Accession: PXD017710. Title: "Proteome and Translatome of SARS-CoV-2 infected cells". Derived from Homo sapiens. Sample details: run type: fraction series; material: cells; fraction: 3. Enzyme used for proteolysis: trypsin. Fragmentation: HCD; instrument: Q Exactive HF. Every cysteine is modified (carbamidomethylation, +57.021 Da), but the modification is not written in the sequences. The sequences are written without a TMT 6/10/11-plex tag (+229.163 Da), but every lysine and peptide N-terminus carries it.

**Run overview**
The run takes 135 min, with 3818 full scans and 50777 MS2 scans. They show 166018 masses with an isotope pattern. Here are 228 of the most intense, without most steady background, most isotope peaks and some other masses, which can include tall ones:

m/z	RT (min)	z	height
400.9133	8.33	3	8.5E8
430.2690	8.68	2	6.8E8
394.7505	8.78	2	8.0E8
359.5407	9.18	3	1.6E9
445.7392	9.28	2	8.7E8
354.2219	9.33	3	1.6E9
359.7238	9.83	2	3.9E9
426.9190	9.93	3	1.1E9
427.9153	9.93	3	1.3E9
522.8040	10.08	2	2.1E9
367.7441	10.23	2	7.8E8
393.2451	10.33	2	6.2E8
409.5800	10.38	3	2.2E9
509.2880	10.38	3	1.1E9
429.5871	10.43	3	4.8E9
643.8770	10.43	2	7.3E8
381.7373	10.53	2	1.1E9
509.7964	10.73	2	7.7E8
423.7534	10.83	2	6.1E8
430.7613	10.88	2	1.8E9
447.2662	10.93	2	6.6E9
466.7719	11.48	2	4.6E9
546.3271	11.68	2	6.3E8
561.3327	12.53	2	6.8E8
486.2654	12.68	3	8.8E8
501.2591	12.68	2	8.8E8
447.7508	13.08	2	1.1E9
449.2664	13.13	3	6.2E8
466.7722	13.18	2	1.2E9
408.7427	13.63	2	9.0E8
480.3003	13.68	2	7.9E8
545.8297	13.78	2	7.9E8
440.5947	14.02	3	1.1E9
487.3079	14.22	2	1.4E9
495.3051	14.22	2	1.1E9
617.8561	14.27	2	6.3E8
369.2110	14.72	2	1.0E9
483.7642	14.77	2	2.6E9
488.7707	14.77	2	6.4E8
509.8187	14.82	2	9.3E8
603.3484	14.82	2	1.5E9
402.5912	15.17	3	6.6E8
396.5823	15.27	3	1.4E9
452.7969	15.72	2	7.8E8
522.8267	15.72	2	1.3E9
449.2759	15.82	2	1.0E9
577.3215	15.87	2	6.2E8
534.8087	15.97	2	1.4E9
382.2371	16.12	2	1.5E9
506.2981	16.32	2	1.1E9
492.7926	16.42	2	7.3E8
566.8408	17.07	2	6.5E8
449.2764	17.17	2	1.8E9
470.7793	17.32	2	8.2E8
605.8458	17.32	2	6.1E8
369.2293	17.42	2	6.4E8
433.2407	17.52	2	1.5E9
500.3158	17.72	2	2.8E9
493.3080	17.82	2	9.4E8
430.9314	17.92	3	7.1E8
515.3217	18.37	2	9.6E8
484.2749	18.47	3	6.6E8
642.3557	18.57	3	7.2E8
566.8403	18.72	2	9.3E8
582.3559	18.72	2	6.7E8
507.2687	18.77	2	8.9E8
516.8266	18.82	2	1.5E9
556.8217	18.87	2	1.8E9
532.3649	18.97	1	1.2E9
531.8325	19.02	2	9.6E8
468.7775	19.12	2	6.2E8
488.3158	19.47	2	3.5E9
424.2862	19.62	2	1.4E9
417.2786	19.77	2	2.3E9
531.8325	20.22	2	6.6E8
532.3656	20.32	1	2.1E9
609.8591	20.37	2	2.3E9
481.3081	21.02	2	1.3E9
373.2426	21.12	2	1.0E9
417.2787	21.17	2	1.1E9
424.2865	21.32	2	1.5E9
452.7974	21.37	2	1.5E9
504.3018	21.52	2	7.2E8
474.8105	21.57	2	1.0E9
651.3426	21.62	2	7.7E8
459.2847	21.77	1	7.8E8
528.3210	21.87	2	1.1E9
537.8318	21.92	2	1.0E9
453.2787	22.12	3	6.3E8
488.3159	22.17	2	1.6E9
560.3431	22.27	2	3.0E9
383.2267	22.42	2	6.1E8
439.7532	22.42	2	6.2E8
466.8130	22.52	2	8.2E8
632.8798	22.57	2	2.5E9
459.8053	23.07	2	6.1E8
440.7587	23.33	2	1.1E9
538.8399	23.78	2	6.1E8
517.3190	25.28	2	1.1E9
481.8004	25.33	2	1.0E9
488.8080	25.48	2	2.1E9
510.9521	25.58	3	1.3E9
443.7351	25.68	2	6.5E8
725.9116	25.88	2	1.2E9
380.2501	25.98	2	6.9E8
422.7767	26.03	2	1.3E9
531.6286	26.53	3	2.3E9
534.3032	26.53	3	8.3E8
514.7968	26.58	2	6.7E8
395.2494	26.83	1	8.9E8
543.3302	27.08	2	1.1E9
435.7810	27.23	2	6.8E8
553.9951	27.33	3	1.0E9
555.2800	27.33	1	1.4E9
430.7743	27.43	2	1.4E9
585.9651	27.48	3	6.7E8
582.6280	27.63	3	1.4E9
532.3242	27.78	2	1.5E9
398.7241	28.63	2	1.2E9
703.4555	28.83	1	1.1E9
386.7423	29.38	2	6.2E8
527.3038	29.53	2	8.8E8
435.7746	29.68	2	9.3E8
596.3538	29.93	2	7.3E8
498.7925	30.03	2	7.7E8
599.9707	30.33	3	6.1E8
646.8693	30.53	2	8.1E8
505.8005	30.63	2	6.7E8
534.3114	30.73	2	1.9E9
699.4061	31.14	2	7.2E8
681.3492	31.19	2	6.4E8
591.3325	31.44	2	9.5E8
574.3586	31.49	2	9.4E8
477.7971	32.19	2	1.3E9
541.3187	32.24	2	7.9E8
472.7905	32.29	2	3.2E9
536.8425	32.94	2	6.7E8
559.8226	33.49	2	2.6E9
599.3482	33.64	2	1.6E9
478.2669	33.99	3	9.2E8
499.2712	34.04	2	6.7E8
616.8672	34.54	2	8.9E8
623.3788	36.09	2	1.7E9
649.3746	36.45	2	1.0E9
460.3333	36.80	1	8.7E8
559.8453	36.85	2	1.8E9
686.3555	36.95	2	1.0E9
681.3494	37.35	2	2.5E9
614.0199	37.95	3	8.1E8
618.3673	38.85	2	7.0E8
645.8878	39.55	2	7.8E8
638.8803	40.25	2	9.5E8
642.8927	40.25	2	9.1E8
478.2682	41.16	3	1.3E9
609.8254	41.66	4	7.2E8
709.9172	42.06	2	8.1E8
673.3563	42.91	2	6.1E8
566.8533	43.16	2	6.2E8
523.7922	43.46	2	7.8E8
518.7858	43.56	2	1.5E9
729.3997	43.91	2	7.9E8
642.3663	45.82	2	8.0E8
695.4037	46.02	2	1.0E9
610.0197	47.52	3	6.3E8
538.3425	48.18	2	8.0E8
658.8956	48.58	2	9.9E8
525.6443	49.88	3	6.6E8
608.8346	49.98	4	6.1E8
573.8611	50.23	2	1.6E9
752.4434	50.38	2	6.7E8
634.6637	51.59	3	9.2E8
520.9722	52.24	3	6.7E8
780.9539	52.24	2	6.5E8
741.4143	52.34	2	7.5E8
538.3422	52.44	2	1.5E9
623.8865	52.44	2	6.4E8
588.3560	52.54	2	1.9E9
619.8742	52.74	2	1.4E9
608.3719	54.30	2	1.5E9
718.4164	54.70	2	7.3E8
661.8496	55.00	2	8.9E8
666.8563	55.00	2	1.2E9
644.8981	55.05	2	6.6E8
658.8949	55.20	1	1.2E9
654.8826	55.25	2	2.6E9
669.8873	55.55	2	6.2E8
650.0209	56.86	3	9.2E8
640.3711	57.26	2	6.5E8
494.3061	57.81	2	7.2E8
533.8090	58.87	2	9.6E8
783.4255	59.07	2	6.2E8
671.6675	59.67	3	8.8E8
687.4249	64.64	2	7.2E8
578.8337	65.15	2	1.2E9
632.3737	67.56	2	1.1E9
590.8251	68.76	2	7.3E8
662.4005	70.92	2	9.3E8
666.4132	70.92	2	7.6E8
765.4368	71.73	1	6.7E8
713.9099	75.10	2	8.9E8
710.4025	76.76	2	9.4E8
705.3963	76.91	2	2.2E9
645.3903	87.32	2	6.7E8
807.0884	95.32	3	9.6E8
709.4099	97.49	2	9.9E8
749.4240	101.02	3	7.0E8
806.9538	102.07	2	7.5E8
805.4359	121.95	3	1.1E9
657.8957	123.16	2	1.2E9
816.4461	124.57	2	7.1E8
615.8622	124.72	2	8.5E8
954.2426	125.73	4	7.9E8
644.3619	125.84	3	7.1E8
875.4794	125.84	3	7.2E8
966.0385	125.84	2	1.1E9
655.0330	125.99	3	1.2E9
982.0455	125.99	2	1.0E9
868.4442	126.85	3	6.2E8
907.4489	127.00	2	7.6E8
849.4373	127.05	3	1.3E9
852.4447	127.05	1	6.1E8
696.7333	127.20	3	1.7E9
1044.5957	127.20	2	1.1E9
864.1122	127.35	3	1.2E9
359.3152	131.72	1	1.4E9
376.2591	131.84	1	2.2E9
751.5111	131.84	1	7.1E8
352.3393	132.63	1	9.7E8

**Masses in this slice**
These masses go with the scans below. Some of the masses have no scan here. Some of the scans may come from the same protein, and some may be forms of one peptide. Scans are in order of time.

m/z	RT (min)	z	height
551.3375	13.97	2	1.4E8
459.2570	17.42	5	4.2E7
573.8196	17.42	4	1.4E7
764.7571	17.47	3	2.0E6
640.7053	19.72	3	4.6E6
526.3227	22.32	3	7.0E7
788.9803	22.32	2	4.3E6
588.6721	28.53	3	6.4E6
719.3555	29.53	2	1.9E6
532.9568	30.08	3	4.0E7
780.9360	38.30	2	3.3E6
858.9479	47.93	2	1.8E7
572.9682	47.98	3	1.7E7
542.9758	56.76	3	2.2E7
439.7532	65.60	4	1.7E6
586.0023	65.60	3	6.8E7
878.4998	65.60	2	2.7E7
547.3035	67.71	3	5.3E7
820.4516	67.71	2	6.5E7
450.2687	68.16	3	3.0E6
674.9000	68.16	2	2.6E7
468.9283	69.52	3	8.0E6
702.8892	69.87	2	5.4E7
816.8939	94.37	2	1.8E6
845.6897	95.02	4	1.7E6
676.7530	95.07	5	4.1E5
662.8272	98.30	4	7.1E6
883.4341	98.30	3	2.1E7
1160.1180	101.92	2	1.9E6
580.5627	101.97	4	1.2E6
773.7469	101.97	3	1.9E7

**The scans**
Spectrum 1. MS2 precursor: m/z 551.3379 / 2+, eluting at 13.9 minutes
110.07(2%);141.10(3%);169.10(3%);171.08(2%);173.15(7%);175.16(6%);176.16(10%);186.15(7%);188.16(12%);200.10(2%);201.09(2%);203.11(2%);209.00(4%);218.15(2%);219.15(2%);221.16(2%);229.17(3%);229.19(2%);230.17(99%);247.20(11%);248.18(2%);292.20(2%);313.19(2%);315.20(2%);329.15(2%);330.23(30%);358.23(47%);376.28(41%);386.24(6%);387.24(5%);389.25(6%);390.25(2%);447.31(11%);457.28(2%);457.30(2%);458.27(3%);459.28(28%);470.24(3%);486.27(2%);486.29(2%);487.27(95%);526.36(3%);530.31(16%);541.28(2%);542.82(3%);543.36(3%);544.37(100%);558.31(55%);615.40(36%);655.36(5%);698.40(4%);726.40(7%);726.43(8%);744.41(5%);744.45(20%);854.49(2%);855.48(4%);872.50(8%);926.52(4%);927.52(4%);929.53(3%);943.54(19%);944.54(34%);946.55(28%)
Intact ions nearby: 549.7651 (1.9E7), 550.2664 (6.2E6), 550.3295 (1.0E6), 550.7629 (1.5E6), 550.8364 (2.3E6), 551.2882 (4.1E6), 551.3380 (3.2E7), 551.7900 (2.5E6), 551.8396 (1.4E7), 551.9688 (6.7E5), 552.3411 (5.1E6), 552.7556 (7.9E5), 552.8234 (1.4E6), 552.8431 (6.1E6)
Fragment matches: 376.28 (y1 +K), 447.31 (y2 +A), 544.37 (y3 +P), 615.40 (y4 +A), 744.45 (y5 +E), 358.23 (b2 +GA), 487.27 (b3 +E), 558.31 (b4 +A), 655.36 (b5 +P), 726.40 (b6 +A), 526.36 (y3-H2O), 726.43 (y5-H2O), 330.23 (a2), 459.28 (a3), 530.31 (a4), 698.40 (a6), 542.82 (p-NH3^2), 141.10 (internal AP-CO), 169.10 (internal AP), 201.09 (internal AE), 230.17 (whole tag)
Top candidate: GAEAPAK
Probability: 0.65
Not ruled out: GAEPAAK (0.10)

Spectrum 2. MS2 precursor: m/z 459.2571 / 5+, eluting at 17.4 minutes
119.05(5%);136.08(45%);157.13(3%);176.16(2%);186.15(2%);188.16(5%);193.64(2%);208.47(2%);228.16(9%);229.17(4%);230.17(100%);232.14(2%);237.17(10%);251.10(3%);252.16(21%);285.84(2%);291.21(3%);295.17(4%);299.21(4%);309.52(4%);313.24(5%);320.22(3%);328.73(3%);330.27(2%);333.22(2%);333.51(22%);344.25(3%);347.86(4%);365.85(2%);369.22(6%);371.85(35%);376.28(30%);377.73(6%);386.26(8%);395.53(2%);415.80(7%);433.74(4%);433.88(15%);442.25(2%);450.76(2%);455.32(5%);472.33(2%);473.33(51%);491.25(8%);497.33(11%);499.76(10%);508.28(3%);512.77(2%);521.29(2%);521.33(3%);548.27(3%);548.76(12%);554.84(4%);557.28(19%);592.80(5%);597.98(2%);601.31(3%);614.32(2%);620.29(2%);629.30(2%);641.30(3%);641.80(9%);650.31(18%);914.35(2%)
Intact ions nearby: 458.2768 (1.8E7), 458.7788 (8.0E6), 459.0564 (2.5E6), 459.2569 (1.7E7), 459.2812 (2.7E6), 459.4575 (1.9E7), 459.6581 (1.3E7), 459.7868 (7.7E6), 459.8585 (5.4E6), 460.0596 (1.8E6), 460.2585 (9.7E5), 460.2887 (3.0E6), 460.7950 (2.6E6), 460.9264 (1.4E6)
Fragment matches: 376.28 (y1 +K), 473.33 (y2 +P), 237.17 (y2^2), 415.80 (y3^2 +K), 497.33 (y4^2 +Y), 554.84 (y5^2 +D), 193.64 (b1^2 +R), 320.22 (b3^2 +PR), 377.73 (b4^2 +D), 252.16 (b4^3), 442.25 (b5^2 +E), 295.17 (b5^3), 499.76 (b6^2 +D), 333.51 (b6^3), 557.28 (b7^2 +D), 371.85 (b7^3), 592.80 (b8^2 +A), 395.53 (b8^3), 650.31 (b9^2 +D), 433.88 (b9^3), 455.32 (y2-H2O), 369.22 (b4-NH3^2), 433.74 (b5-NH3^2), 491.25 (b6-NH3^2), 548.27 (b7-H2O^2), 548.76 (b7-NH3^2), 641.30 (b9-H2O^2), 641.80 (b9-NH3^2), 521.33 (internal YK), 136.08 (immonium Y), 230.17 (whole tag)
Top candidate: RPRDEDDADYKPK
Probability: 0.99
From: DNA topoisomerase 1 (TOP1, P11387)

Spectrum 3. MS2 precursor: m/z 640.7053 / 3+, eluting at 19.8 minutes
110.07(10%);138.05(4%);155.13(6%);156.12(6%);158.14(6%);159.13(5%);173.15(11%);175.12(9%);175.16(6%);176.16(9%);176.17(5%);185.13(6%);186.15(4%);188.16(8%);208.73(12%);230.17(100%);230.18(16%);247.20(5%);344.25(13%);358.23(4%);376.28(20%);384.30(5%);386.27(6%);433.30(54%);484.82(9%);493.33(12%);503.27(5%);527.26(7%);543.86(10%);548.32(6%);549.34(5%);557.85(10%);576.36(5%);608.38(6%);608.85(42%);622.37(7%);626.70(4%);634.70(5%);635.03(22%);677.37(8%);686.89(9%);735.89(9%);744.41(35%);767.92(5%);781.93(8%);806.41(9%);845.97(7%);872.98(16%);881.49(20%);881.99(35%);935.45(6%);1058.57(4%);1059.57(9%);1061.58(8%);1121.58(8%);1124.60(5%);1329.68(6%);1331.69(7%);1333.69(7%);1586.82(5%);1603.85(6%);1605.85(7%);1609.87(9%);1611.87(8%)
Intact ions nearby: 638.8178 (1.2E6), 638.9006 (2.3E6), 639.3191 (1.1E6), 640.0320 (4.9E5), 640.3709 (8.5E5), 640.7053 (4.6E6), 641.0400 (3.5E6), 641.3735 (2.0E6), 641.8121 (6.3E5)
Fragment matches: 376.28 (y1 +K), 433.30 (y2 +G), 548.32 (y3 +D), 677.37 (y4 +E), 806.41 (y5 +E), 935.45 (y6 +E), 767.92 (y9^2 +KLE), 386.27 (b1 +R), 493.33 (b4^2 +KLE), 557.85 (b5^2 +E), 622.37 (b6^2 +E), 686.89 (b7^2 +E), 744.41 (b8^2 +D), 484.82 (b4-NH3^2), 549.34 (b5-NH3^2), 735.89 (b8-NH3^2), 634.70 (p-H2O^3), 635.03 (p-NH3^3), 230.17 (whole tag)
Top candidate: RKLEEEEDGK
Probability: 0.99
From: DNA topoisomerase 1 (TOP1, P11387)

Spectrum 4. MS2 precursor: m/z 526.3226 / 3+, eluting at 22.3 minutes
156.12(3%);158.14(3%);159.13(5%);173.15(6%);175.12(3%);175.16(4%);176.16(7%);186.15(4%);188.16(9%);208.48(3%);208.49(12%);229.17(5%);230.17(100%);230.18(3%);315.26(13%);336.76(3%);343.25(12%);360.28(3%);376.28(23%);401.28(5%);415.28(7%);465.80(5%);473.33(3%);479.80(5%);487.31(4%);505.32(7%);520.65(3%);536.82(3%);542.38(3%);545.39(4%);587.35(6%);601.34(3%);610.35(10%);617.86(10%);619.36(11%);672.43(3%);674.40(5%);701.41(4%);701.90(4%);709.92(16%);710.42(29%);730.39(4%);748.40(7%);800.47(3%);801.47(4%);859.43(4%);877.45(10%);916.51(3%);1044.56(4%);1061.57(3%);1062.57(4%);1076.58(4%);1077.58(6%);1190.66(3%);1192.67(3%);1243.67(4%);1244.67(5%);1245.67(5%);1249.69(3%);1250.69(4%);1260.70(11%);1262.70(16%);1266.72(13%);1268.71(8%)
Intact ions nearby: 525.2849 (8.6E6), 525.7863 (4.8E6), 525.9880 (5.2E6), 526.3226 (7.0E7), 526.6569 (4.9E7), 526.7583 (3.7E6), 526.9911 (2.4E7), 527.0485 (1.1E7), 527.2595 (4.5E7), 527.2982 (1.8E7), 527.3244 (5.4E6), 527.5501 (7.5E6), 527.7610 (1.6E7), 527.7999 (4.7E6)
Fragment matches: 376.28 (y1 +K), 505.32 (y2 +E), 619.36 (y3 +N), 748.40 (y4 +E), 877.45 (y5 +E), 617.86 (y6^2 +K), 343.25 (b1 +I), 415.28 (b3^2 +KE), 479.80 (b4^2 +E), 536.82 (b5^2 +N), 601.34 (b6^2 +E), 487.31 (y2-H2O), 730.39 (y4-H2O), 859.43 (y5-H2O), 315.26 (a1), 520.65 (p-NH3^3), 230.17 (whole tag)
Top candidate: IKEENEK
Probability: 0.85
Not ruled out: LKEENEK (0.10)
From: DNA topoisomerase 1 (TOP1, P11387) (or a close relative)

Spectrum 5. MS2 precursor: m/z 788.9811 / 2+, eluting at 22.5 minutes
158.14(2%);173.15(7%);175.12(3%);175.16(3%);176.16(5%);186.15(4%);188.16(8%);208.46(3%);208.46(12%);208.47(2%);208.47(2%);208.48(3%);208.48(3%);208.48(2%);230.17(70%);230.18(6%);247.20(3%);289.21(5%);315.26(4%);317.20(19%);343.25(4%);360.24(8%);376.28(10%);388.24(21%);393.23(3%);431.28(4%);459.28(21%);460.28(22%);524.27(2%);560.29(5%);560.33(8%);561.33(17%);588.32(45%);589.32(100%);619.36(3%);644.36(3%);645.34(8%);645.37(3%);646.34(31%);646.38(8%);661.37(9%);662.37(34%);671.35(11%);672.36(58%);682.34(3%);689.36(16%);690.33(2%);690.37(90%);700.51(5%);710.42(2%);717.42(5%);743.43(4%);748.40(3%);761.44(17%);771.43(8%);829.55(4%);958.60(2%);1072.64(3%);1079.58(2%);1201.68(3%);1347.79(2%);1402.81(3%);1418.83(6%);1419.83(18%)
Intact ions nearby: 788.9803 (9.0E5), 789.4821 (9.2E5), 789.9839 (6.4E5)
The same neutral mass as scan 4, at another charge and at about the same time. The peaks in common include scan 4's b1, y1, y3 and y4.
Fragment matches: 376.28 (y1 +K), 619.36 (y3 +NE), 748.40 (y4 +E), 343.25 (b1 +I), 700.51 (b2 +K), 829.55 (b3 +E), 958.60 (b4 +E), 1072.64 (b5 +N), 1201.68 (b6 +E), 315.26 (a1), 230.17 (whole tag)
Top candidate: IKEENEK
Probability: 0.80
Not ruled out: LKEENEK (0.10)
From: DNA topoisomerase 1 (TOP1, P11387) (or a close relative)

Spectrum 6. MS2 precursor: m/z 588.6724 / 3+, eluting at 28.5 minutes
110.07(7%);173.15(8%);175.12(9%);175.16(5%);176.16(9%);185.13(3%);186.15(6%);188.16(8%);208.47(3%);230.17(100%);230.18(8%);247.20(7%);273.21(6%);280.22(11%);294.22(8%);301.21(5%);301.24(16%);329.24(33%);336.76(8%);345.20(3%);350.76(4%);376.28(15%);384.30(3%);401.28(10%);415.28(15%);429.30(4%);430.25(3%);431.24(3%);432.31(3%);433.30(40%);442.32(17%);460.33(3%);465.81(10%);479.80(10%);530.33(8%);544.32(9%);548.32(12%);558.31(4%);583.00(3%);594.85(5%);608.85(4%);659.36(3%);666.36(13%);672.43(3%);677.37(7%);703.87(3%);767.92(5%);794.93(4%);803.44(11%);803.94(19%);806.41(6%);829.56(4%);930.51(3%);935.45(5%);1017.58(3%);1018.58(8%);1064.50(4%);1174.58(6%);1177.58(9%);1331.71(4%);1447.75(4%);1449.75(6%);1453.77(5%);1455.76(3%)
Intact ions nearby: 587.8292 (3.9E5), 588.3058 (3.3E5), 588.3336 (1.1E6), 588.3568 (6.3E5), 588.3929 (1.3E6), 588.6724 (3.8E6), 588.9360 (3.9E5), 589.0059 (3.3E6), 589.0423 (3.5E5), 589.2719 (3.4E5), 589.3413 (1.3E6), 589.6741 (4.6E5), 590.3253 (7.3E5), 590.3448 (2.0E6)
Compared with scan 3, the neutral mass is about 156.10 Da lighter. Recurring here: scan 3's y1, y2, y3, y4, y5 and y6. Shifted by that mass, divided by the ion's charge: scan 3's b4^2 to 415.28 (b3^2 here), b5^2 to 479.80 (b4^2 here), b6^2 to 544.32 (b5^2 here), b7^2 to 608.85 (b6^2 here), b8^2 to 666.36 (b7^2 here).
Fragment matches: 376.28 (y1 +K), 433.30 (y2 +G), 548.32 (y3 +D), 677.37 (y4 +E), 806.41 (y5 +E), 935.45 (y6 +E), 1064.50 (y7 +E), 1177.58 (y8 +L), 294.22 (b1^2 +K), 350.76 (b2^2 +L), 829.56 (b3 +E), 415.28 (b3^2), 479.80 (b4^2 +E), 544.32 (b5^2 +E), 608.85 (b6^2 +E), 1331.71 (b7 +D), 666.36 (b7^2), 659.36 (y4-H2O), 230.17 (whole tag)
Top candidate: KLEEEEDGK
Probability: 0.99
From: DNA topoisomerase 1 (TOP1, P11387)

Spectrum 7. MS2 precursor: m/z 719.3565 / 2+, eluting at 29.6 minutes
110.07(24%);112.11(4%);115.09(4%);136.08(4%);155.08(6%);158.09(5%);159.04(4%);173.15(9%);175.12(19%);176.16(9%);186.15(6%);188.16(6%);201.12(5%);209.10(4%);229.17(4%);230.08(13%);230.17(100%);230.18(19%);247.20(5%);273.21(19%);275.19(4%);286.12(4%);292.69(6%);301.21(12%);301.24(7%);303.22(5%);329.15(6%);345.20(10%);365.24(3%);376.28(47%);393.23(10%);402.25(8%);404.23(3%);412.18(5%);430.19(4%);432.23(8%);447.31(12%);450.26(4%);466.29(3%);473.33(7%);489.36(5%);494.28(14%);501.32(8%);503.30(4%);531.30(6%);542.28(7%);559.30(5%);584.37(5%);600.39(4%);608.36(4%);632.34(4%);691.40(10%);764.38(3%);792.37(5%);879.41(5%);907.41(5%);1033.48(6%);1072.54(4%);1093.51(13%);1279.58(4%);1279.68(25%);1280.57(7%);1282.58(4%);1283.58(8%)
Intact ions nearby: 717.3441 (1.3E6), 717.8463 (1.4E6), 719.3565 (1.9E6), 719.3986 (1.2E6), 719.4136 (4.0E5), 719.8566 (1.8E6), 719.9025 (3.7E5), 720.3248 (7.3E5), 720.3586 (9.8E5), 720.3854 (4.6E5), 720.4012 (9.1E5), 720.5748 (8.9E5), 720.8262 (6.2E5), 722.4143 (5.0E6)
Fragment matches: 175.12 (y1 +R), 559.30 (y5), 907.41 (y8 +TCS), 1093.51 (y10 +SV), 345.20 (b1 +D), 432.23 (b2 +S), 531.30 (b3 +V), 632.34 (b4 +T), 792.37 (b5 +C), 879.41 (b6 +S), 1033.48 (b8 +PG), 158.09 (y1-NH3), 542.28 (y5-NH3), 404.23 (a2), 503.30 (a3), 764.38 (a5), 230.17 (whole tag)
Top candidate: DSVTCSPGMVR
Probability: 0.99
From: DnaJ homolog subfamily C member 1 (DNAJC1, Q96KC8)

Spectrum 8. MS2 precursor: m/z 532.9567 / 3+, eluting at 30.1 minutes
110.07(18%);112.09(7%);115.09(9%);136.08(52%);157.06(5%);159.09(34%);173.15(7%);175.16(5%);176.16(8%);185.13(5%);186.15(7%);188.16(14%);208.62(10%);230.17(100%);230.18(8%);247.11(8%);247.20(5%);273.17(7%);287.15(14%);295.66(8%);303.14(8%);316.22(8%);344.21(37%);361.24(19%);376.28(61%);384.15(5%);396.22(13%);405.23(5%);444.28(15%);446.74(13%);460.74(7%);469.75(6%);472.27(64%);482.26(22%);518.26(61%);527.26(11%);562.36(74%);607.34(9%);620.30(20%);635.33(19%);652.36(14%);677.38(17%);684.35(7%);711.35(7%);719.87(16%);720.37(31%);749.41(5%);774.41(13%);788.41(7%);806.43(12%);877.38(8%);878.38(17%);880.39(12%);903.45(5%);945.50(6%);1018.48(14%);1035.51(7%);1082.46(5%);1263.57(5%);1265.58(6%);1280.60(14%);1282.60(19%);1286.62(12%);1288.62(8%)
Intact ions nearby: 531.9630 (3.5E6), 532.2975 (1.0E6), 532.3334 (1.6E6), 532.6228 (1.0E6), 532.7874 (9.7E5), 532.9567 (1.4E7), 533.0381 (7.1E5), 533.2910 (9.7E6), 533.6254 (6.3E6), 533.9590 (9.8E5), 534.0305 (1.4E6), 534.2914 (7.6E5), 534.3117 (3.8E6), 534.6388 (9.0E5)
Fragment matches: 376.28 (y1 +K), 562.36 (y2 +W), 677.38 (y3 +D), 806.43 (y4 +E), 344.21 (b1 +N), 472.27 (b2 +Q), 635.33 (b3 +Y), 396.22 (b4^2 +R), 460.74 (b5^2 +E), 1035.51 (b6 +D), 518.26 (b6^2), 273.17 (y2-NH3^2), 788.41 (y4-H2O), 945.50 (y5-NH3), 774.41 (b4-NH3), 903.45 (b5-NH3), 1018.48 (b6-NH3), 316.22 (a1), 444.28 (a2), 607.34 (a3), 112.09 (immonium R-NH3), 136.08 (immonium Y), 159.09 (immonium W), 230.17 (whole tag)
Top candidate: NQYREDWK
Probability: 0.99
From: DNA topoisomerase 1 (TOP1, P11387)

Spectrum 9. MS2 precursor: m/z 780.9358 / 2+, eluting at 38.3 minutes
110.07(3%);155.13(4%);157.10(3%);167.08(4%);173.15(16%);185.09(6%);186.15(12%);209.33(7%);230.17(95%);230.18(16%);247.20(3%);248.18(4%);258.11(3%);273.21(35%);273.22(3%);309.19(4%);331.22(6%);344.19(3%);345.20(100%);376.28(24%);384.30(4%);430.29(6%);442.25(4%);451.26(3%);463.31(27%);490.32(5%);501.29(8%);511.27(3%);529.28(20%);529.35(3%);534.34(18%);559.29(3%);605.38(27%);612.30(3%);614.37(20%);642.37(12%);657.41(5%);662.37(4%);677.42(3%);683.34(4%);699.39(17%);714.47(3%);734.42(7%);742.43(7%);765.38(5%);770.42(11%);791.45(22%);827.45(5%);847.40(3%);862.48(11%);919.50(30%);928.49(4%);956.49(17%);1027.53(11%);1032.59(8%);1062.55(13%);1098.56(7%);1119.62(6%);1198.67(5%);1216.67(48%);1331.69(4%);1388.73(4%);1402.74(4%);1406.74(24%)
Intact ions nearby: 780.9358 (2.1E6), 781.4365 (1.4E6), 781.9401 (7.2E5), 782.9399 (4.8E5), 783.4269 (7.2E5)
Fragment matches: 376.28 (y1 +K), 463.31 (y2 +S), 534.34 (y3 +A), 605.38 (y4 +A), 734.42 (y5 +E), 791.45 (y6 +G), 862.48 (y7 +A), 919.50 (y8 +G), 1032.59 (y9 +L), 1119.62 (y10 +S), 1216.67 (y11 +P), 345.20 (b1 +D), 442.25 (b2 +P), 529.28 (b3 +S), 642.37 (b4 +L), 699.39 (b5 +G), 770.42 (b6 +A), 827.45 (b7 +G), 956.49 (b8 +E), 1027.53 (b9 +A), 1098.56 (b10 +A), 1198.67 (y11-H2O), 511.27 (b3-H2O), 501.29 (a3), 614.37 (a4), 742.43 (a6), 928.49 (a8), 157.10 (internal PS-CO), 167.08 (internal PS-H2O), 185.09 (internal PS), 258.11 (internal AGE), 230.17 (whole tag)
Top candidate: DPSLGAGEAASK
Probability: 0.99
From: A-kinase anchor protein 12 (AKAP12, Q02952)

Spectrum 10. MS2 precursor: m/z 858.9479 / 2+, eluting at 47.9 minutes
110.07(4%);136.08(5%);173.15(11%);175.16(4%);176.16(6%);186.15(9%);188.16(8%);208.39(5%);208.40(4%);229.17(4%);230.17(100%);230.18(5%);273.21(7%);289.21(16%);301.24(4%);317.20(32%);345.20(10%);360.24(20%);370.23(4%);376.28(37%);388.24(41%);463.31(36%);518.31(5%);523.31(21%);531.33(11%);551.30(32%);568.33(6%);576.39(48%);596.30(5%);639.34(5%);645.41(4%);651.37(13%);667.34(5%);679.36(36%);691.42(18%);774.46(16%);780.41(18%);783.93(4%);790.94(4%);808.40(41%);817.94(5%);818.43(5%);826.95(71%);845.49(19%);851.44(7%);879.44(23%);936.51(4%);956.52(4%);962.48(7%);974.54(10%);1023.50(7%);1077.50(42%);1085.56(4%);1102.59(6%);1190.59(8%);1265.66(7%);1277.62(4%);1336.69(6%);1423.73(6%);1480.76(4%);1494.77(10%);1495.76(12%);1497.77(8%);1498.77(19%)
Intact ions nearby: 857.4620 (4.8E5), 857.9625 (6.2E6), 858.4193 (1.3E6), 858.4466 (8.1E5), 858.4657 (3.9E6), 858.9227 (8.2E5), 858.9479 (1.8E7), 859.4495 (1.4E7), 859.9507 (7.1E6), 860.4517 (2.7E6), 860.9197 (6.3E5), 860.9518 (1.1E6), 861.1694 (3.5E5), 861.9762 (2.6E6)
Fragment matches: 376.28 (y1 +K), 463.31 (y2 +S), 576.39 (y3 +I), 691.42 (y4 +D), 317.20 (b1 +S), 388.24 (b2 +A), 551.30 (b3 +Y), 679.36 (b4 +Q), 808.40 (b5 +E), 879.44 (b6 +A), 774.46 (y5-CH4SO), 845.49 (y6-CH4SO), 974.54 (y7-CH4SO), 1102.59 (y8-CH4SO), 1265.66 (y9-CH4SO), 1336.69 (y10-CH4SO), 370.23 (b2-H2O), 962.48 (b7-CH4SO), 1077.50 (b8-CH4SO), 1190.59 (b9-CH4SO), 1277.62 (b10-CH4SO), 289.21 (a1), 360.24 (a2), 523.31 (a3), 651.37 (a4), 780.41 (a5), 851.44 (a6), 826.95 (p-CH4SO^2), 136.08 (immonium Y), 230.17 (whole tag)
Top candidate: SAYQEAM[Oxidation]DISK
Probability: 0.99
From: 14-3-3 protein sigma (SFN, P31947)

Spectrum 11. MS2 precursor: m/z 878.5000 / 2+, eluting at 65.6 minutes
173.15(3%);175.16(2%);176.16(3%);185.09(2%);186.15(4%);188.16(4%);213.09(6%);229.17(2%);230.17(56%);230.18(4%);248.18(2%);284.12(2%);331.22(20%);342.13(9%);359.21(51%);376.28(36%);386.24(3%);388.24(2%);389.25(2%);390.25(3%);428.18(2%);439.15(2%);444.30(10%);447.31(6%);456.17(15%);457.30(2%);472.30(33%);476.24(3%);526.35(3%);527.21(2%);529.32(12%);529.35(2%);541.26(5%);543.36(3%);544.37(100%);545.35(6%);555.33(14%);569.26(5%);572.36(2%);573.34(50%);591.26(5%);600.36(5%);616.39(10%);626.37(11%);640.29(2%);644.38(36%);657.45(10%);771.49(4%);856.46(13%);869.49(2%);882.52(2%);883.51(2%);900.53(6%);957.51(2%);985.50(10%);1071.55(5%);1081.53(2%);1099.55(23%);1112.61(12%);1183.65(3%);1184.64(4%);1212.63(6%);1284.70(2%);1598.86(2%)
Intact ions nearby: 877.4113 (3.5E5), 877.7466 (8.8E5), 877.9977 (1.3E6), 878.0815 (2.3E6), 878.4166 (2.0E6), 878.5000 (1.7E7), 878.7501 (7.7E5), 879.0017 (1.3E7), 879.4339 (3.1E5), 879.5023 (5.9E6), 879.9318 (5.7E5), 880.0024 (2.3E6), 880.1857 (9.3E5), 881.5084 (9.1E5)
Fragment matches: 376.28 (y1 +K), 447.31 (y2 +A), 544.37 (y3 +P), 657.45 (y4 +I), 771.49 (y5 +N), 900.53 (y6 +E), 1112.61 (y8 +PD), 1183.65 (y9 +A), 1284.70 (y10 +T), 359.21 (b1 +E), 472.30 (b2 +L), 573.34 (b3 +T), 644.38 (b4 +A), 856.46 (b6 +PD), 985.50 (b7 +E), 1099.55 (b8 +N), 1212.63 (b9 +I), 526.35 (y3-H2O), 882.52 (y6-H2O), 883.51 (y6-NH3), 555.33 (b3-H2O), 626.37 (b4-H2O), 1081.53 (b8-H2O), 331.22 (a1), 444.30 (a2), 545.35 (a3), 616.39 (a4), 957.51 (a7), 1071.55 (a8), 1184.64 (a9), 869.49 (p-H2O^2), 185.09 (internal PD-CO), 213.09 (internal PD), 284.12 (internal APD), 342.13 (internal PDE), 456.17 (internal PDEN), 569.26 (internal PDENI), 230.17 (whole tag)
Top candidate: ELTAPDENIPAK
Probability: 0.99
From: DNA topoisomerase 1 (TOP1, P11387)

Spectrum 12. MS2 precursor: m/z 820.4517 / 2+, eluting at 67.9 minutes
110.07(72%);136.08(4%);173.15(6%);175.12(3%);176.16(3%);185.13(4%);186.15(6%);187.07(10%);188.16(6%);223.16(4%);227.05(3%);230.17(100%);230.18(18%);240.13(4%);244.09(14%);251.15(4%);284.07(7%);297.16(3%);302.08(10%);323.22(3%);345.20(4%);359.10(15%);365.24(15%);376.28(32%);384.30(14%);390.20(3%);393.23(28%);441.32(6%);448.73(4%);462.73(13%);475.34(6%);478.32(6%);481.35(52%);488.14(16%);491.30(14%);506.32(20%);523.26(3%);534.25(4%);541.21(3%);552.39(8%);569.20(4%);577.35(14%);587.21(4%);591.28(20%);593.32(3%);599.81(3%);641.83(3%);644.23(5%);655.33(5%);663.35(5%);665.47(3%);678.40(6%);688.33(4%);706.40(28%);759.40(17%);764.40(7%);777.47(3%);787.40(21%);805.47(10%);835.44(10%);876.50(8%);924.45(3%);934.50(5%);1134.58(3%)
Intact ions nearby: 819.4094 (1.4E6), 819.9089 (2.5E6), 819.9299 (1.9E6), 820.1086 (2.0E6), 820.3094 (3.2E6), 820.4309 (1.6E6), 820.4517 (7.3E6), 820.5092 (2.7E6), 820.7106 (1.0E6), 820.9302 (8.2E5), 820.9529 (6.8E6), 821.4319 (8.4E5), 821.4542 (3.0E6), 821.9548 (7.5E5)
Fragment matches: 376.28 (y1 +K), 491.30 (y2 +D), 663.35 (y4 +GD), 764.40 (y5 +T), 835.44 (y6 +A), 934.50 (y7 +V), 1134.58 (y9 +AE), 393.23 (b1 +Y), 506.32 (b2 +L), 577.35 (b3 +A), 706.40 (b4 +E), 805.47 (b5 +V), 876.50 (b6 +A), 365.24 (a1), 478.32 (a2), 678.40 (a4), 777.47 (a5), 136.08 (immonium Y), 230.17 (whole tag)
Top candidate: YLAEVATGDDK
Probability: 0.99
From: 14-3-3 protein sigma (SFN, P31947)

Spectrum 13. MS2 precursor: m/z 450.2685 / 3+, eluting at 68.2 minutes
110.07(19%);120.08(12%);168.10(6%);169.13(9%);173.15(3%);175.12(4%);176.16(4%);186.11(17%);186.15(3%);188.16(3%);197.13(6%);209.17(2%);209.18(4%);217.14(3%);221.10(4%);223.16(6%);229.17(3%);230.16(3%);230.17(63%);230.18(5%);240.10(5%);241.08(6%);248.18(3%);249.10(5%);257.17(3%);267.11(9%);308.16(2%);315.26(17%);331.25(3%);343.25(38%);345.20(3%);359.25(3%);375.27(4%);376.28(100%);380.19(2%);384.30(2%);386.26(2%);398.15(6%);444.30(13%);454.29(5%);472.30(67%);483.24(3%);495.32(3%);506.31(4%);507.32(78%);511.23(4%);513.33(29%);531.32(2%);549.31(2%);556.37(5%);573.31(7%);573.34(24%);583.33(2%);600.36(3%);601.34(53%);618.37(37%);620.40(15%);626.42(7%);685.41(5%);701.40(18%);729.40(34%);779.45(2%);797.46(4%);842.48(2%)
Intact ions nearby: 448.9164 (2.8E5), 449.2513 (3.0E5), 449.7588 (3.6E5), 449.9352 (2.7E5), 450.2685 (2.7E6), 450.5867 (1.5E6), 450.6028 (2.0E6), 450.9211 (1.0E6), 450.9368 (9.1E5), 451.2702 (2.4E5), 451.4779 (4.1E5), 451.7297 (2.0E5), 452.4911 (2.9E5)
Fragment matches: 376.28 (y1 +K), 507.32 (y2 +M), 620.40 (y3 +L), 343.25 (b1 +L), 472.30 (b2 +E), 601.34 (b3 +E), 729.40 (b4 +Q), 842.48 (b5 +L), 359.25 (y1-NH3), 454.29 (b2-H2O), 583.33 (b3-H2O), 315.26 (a1), 444.30 (a2), 573.34 (a3), 701.40 (a4), 230.17 (whole tag)
Top candidate: LEEQLMK
Probability: 0.99
From: DNA topoisomerase 1 (TOP1, P11387)

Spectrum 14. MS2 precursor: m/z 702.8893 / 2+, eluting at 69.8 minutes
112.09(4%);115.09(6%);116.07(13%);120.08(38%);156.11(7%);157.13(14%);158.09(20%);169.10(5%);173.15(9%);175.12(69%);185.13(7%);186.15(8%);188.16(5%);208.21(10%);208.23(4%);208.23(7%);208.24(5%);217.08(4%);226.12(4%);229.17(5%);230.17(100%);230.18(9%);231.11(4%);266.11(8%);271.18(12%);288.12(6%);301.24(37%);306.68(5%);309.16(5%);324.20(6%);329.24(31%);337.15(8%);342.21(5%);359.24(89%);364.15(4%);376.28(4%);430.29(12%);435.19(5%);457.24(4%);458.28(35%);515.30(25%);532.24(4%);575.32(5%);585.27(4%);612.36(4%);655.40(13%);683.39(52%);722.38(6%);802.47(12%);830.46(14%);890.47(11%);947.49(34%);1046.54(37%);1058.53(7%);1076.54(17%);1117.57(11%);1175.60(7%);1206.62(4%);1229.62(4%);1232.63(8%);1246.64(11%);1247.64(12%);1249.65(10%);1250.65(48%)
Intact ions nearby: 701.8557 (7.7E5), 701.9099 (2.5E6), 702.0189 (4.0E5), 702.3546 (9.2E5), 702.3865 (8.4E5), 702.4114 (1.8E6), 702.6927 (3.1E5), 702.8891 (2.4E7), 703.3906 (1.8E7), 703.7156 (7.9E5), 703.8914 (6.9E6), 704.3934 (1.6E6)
Fragment matches: 175.12 (y1 +R), 359.24 (y3 +AI), 575.32 (y5 +TD), 722.38 (y6 +F), 890.47 (y8 +PA), 947.49 (y9 +G), 1076.54 (y10 +E), 329.24 (b1 +V), 458.28 (b2 +E), 515.30 (b3 +G), 612.36 (b4 +P), 683.39 (b5 +A), 830.46 (b6 +F), 1046.54 (b8 +TD), 1117.57 (b9 +A), 158.09 (y1-NH3), 271.18 (y2-NH3), 342.21 (y3-NH3), 457.24 (y4-NH3), 1058.53 (y10-H2O), 301.24 (a1), 430.29 (a2), 655.40 (a5), 802.47 (a6), 157.13 (internal AI-CO), 169.10 (internal PA), 185.13 (internal AI), 217.08 (internal TD), 226.12 (internal GPA), 288.12 (internal TDA), 364.15 (internal FTD), 435.19 (internal AFTD), 532.24 (internal PAFTD), 112.09 (immonium R-NH3), 120.08 (immonium F), 230.17 (whole tag)
Top candidate: VEGPAFTDAIR
Probability: 0.99
From: Protein Niban 2 (NIBAN2, Q96TA1)

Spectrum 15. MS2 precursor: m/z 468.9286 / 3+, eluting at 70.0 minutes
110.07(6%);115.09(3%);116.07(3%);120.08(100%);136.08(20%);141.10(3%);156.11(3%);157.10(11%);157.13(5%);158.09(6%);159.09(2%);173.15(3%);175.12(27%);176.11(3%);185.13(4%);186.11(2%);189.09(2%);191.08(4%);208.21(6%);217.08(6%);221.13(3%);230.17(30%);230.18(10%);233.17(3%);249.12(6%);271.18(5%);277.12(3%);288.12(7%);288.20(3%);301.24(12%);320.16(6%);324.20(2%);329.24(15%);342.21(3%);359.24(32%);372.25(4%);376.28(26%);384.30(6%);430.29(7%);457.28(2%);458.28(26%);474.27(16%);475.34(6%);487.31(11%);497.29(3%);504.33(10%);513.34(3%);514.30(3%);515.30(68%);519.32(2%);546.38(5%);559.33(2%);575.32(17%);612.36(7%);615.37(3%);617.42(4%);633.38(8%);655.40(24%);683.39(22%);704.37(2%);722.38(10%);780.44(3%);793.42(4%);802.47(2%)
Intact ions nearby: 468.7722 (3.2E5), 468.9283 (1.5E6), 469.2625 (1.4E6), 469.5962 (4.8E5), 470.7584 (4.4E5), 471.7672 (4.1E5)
Same neutral mass as scan 14, at another charge and at about the same time. The peaks in common include that scan's b2, b3, b4, b5, y1, y3, y5 and y6.
Fragment matches: 175.12 (y1 +R), 288.20 (y2 +I), 359.24 (y3 +A), 474.27 (y4 +D), 575.32 (y5 +T), 722.38 (y6 +F), 793.42 (y7 +A), 329.24 (b1 +V), 458.28 (b2 +E), 515.30 (b3 +G), 612.36 (b4 +P), 683.39 (b5 +A), 158.09 (y1-NH3), 271.18 (y2-NH3), 342.21 (y3-NH3), 704.37 (y6-H2O), 497.29 (b3-H2O), 301.24 (a1), 430.29 (a2), 487.31 (a3), 655.40 (a5), 157.13 (internal AI-CO), 185.13 (internal AI), 189.09 (internal TD-CO), 217.08 (internal TD), 221.13 (internal FT-CO), 249.12 (internal FT), 288.12 (internal TDA), 320.16 (internal AFT), 120.08 (immonium F), 230.17 (whole tag)
Top candidate: VEGPAFTDAIR
Probability: 0.99
From: Protein Niban 2 (NIBAN2, Q96TA1)

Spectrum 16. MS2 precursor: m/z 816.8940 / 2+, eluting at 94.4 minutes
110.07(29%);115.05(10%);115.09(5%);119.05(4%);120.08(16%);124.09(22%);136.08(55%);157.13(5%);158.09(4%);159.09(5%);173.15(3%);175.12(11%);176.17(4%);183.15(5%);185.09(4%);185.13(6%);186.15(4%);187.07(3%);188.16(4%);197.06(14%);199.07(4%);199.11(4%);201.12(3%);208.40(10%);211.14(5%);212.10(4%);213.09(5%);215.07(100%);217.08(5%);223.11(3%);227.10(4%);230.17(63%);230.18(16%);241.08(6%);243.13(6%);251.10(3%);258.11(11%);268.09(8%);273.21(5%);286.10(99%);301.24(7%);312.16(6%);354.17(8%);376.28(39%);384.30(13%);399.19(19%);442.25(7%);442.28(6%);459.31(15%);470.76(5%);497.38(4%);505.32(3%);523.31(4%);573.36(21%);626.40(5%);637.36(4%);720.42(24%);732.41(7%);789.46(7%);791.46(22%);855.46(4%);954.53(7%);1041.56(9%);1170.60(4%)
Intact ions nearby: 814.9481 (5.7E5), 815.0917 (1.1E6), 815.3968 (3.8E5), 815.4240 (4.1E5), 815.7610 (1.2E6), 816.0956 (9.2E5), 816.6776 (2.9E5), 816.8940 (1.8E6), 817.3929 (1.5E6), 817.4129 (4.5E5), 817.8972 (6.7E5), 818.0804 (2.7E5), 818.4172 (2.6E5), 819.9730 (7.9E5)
Fragment matches: no assignments
Top candidate: not identified

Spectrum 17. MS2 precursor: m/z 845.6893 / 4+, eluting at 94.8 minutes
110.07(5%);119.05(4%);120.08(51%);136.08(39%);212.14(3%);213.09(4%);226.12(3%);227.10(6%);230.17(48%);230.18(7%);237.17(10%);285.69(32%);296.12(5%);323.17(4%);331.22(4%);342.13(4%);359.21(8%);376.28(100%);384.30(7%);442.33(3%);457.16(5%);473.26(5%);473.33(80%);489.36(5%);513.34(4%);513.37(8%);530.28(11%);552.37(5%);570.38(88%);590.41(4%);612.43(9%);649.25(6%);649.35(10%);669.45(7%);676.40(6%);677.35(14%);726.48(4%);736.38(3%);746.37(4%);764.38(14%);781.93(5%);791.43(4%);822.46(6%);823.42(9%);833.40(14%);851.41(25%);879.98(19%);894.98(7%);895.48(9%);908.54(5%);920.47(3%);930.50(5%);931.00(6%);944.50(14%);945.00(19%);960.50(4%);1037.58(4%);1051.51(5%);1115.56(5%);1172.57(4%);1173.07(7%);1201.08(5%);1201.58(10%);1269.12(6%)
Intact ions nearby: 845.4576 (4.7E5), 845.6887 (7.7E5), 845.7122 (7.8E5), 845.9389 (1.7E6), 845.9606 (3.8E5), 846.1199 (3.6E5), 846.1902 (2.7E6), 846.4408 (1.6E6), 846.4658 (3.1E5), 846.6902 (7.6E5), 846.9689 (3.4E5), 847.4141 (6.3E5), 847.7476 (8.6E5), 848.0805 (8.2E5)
Fragment matches: 376.28 (y1 +K), 473.33 (y2 +P), 237.17 (y2^2), 570.38 (y3 +P), 285.69 (y3^2), 669.45 (y4 +V), 359.21 (b1 +E), 473.26 (b2 +N), 530.28 (b3 +G), 677.35 (b4 +F), 764.38 (b5 +S), 851.41 (b6 +S), 822.46 (b11^2), 879.98 (b12^2 +D), 944.50 (b13^2 +E), 1172.57 (b17^2), 1201.08 (b18^2 +G), 552.37 (y3-H2O), 746.37 (b5-H2O), 833.40 (b6-H2O), 331.22 (a1), 649.35 (a4), 736.38 (a5), 823.42 (a6), 226.12 (internal PQ), 227.10 (internal EP), 323.17 (internal PPQ), 342.13 (internal DEP), 457.16 (internal PEDD), 908.54 (internal PPQIKD), 120.08 (immonium F), 136.08 (immonium Y), 230.17 (whole tag), 945.00 (b13^2 iso1), 1173.07 (b17^2 iso1), 1201.58 (b18^2 iso1)
Top candidate: ENGFSSPPQIKDEPEDDGYFVPPK
Probability: 0.99
From: DNA topoisomerase 1 (TOP1, P11387)

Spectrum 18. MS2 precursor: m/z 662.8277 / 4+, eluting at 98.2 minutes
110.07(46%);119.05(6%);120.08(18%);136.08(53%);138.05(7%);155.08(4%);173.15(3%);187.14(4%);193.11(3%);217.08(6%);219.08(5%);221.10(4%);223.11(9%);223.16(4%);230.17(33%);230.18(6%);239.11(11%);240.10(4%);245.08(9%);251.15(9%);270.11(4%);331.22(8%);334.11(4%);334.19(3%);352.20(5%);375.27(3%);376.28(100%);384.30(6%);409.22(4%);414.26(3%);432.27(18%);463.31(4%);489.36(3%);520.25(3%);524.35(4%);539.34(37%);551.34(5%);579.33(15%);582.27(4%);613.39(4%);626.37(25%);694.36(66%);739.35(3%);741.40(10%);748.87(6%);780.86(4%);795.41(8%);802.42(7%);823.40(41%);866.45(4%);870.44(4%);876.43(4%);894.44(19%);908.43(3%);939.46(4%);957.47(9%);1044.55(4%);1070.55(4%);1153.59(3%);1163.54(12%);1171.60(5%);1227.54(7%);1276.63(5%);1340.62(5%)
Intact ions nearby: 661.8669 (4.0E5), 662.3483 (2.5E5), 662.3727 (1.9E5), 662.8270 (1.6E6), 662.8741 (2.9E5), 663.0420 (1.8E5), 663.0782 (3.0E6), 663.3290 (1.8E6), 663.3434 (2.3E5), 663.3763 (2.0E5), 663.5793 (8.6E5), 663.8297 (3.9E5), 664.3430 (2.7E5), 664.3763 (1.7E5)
Fragment matches: 376.28 (y1 +K), 539.34 (y2 +Y), 626.37 (y3 +S), 741.40 (y4 +D), 870.44 (y5 +E), 957.47 (y6 +S), 1070.55 (y7 +L), 1171.60 (y8 +T), 331.22 (b1 +T), 432.27 (b2 +T), 579.33 (b3 +F), 694.36 (b4 +D), 823.40 (b5 +E), 894.44 (b6 +A), 1227.54 (b9 +M[Oxidation]AD), 1340.62 (b10 +L), 739.35 (b11^2 +H), 939.46 (y6-H2O), 1153.59 (y8-H2O), 795.41 (y12-H2O^2), 414.26 (b2-H2O), 876.43 (b6-H2O), 1163.54 (b9-CH4SO), 1276.63 (b10-CH4SO), 780.86 (b12-H2O^2), 551.34 (a3), 866.45 (a6), 217.08 (internal SE), 219.08 (internal AM[Oxidation]), 221.10 (internal HT-H2O), 223.16 (internal LH-CO), 239.11 (internal HT), 245.08 (internal DE), 251.15 (internal LH), 334.11 (internal M[Oxidation]AD), 334.19 (internal LHT-H2O), 352.20 (internal LHT), 110.07 (immonium H), 120.08 (immonium F), 136.08 (immonium Y), 230.17 (whole tag)
Top candidate: TTFDEAM[Oxidation]ADLHTLSEDSYK
Probability: 0.99
From: 14-3-3 protein sigma (SFN, P31947)

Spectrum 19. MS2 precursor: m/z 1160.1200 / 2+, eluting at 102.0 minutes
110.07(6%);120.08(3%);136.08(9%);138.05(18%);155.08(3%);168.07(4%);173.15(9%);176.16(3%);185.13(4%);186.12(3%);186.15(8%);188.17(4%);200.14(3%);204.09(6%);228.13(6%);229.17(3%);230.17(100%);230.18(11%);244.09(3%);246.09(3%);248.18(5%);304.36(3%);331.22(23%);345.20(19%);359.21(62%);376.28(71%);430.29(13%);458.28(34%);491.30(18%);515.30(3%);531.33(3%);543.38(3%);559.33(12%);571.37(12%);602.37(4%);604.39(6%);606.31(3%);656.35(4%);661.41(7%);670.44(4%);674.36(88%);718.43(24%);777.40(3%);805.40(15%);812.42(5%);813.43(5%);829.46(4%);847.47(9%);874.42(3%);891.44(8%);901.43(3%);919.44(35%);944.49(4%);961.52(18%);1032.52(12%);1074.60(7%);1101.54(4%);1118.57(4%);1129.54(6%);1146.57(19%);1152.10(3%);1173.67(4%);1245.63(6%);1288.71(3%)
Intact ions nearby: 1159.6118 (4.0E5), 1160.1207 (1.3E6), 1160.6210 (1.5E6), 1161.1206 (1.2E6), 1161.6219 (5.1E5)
Fragment matches: 376.28 (y1 +K), 491.30 (y2 +D), 604.39 (y3 +I), 661.41 (y4 +G), 718.43 (y5 +G), 847.47 (y6 +E), 961.52 (y7 +N), 1074.60 (y8 +I), 1173.67 (y9 +V), 359.21 (b1 +E), 458.28 (b2 +V), 559.33 (b3 +T), 674.36 (b4 +D), 805.40 (b5 +M), 919.44 (b6 +N), 1032.52 (b7 +L), 1146.57 (b8 +N), 1245.63 (b9 +V), 829.46 (y6-H2O), 944.49 (y7-NH3), 656.35 (b4-H2O), 901.43 (b6-H2O), 1129.54 (b8-NH3), 331.22 (a1), 430.29 (a2), 531.33 (a3), 777.40 (a5), 891.44 (a6), 1118.57 (a8), 200.14 (internal NL-CO), 228.13 (internal NL), 244.09 (internal NE), 246.09 (internal MN), 230.17 (whole tag)
Top candidate: EVTDMNLNVINEGGIDK
Probability: 0.99
From: Protein Niban 2 (NIBAN2, Q96TA1)

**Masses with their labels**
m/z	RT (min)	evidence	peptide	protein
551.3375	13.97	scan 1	GAEAPAK (uncertain)	-
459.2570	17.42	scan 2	RPRDEDDADYKPK	TOP1
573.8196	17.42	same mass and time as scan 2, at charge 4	RPRDEDDADYKPK	TOP1
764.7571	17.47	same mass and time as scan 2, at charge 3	RPRDEDDADYKPK	TOP1
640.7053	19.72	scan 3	RKLEEEEDGK	TOP1
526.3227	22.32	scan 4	IKEENEK	TOP1 (or a close relative)
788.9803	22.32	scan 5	IKEENEK (I or L uncertain)	TOP1 (or a close relative)
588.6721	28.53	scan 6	KLEEEEDGK	TOP1
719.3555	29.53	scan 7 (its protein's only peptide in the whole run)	DSVTCSPGMVR	DNAJC1 (rests on one peptide)
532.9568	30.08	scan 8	NQYREDWK	TOP1
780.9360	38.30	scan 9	DPSLGAGEAASK	AKAP12
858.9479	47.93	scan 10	SAYQEAM[Oxidation]DISK	SFN
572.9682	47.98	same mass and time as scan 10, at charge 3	SAYQEAM[Oxidation]DISK	SFN
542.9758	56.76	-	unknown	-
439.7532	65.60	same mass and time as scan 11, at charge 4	ELTAPDENIPAK	TOP1
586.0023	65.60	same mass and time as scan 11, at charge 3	ELTAPDENIPAK	TOP1
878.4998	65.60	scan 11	ELTAPDENIPAK	TOP1
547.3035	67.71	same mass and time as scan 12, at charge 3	YLAEVATGDDK	SFN
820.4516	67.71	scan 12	YLAEVATGDDK	SFN
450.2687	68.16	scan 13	LEEQLMK	TOP1
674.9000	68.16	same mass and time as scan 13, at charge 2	LEEQLMK	TOP1
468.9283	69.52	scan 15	VEGPAFTDAIR	NIBAN2
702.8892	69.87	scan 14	VEGPAFTDAIR	NIBAN2
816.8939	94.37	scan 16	unknown	-
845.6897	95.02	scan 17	ENGFSSPPQIKDEPEDDGYFVPPK	TOP1
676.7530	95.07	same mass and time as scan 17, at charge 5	ENGFSSPPQIKDEPEDDGYFVPPK	TOP1
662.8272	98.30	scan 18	TTFDEAM[Oxidation]ADLHTLSEDSYK	SFN
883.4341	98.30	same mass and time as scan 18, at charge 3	TTFDEAM[Oxidation]ADLHTLSEDSYK	SFN
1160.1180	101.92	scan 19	EVTDMNLNVINEGGIDK	NIBAN2
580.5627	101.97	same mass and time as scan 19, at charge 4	EVTDMNLNVINEGGIDK	NIBAN2
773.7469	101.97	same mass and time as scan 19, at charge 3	EVTDMNLNVINEGGIDK	NIBAN2

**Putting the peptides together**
- Scans 2, 3, 4, 5, 6, 8, 11, 13 and 17: 8 peptides of DNA topoisomerase 1 (TOP1, P11387). These scans cover residues 107-130, 138-150, 163-172, 327-333, 459-466, 604-615 and 694-700 of its 765 residues. 1 of the peptides could also come from a close relative.
- Scans 10, 12 and 18: 3 peptides of 14-3-3 protein sigma (SFN, P31947). These scans cover residues 130-140, 149-159 and 196-214 of its 248 residues.
- Scans 14, 15 and 19: 2 peptides of Protein Niban 2 (NIBAN2, Q96TA1). These scans cover residues 204-214 and 368-384 of its 746 residues.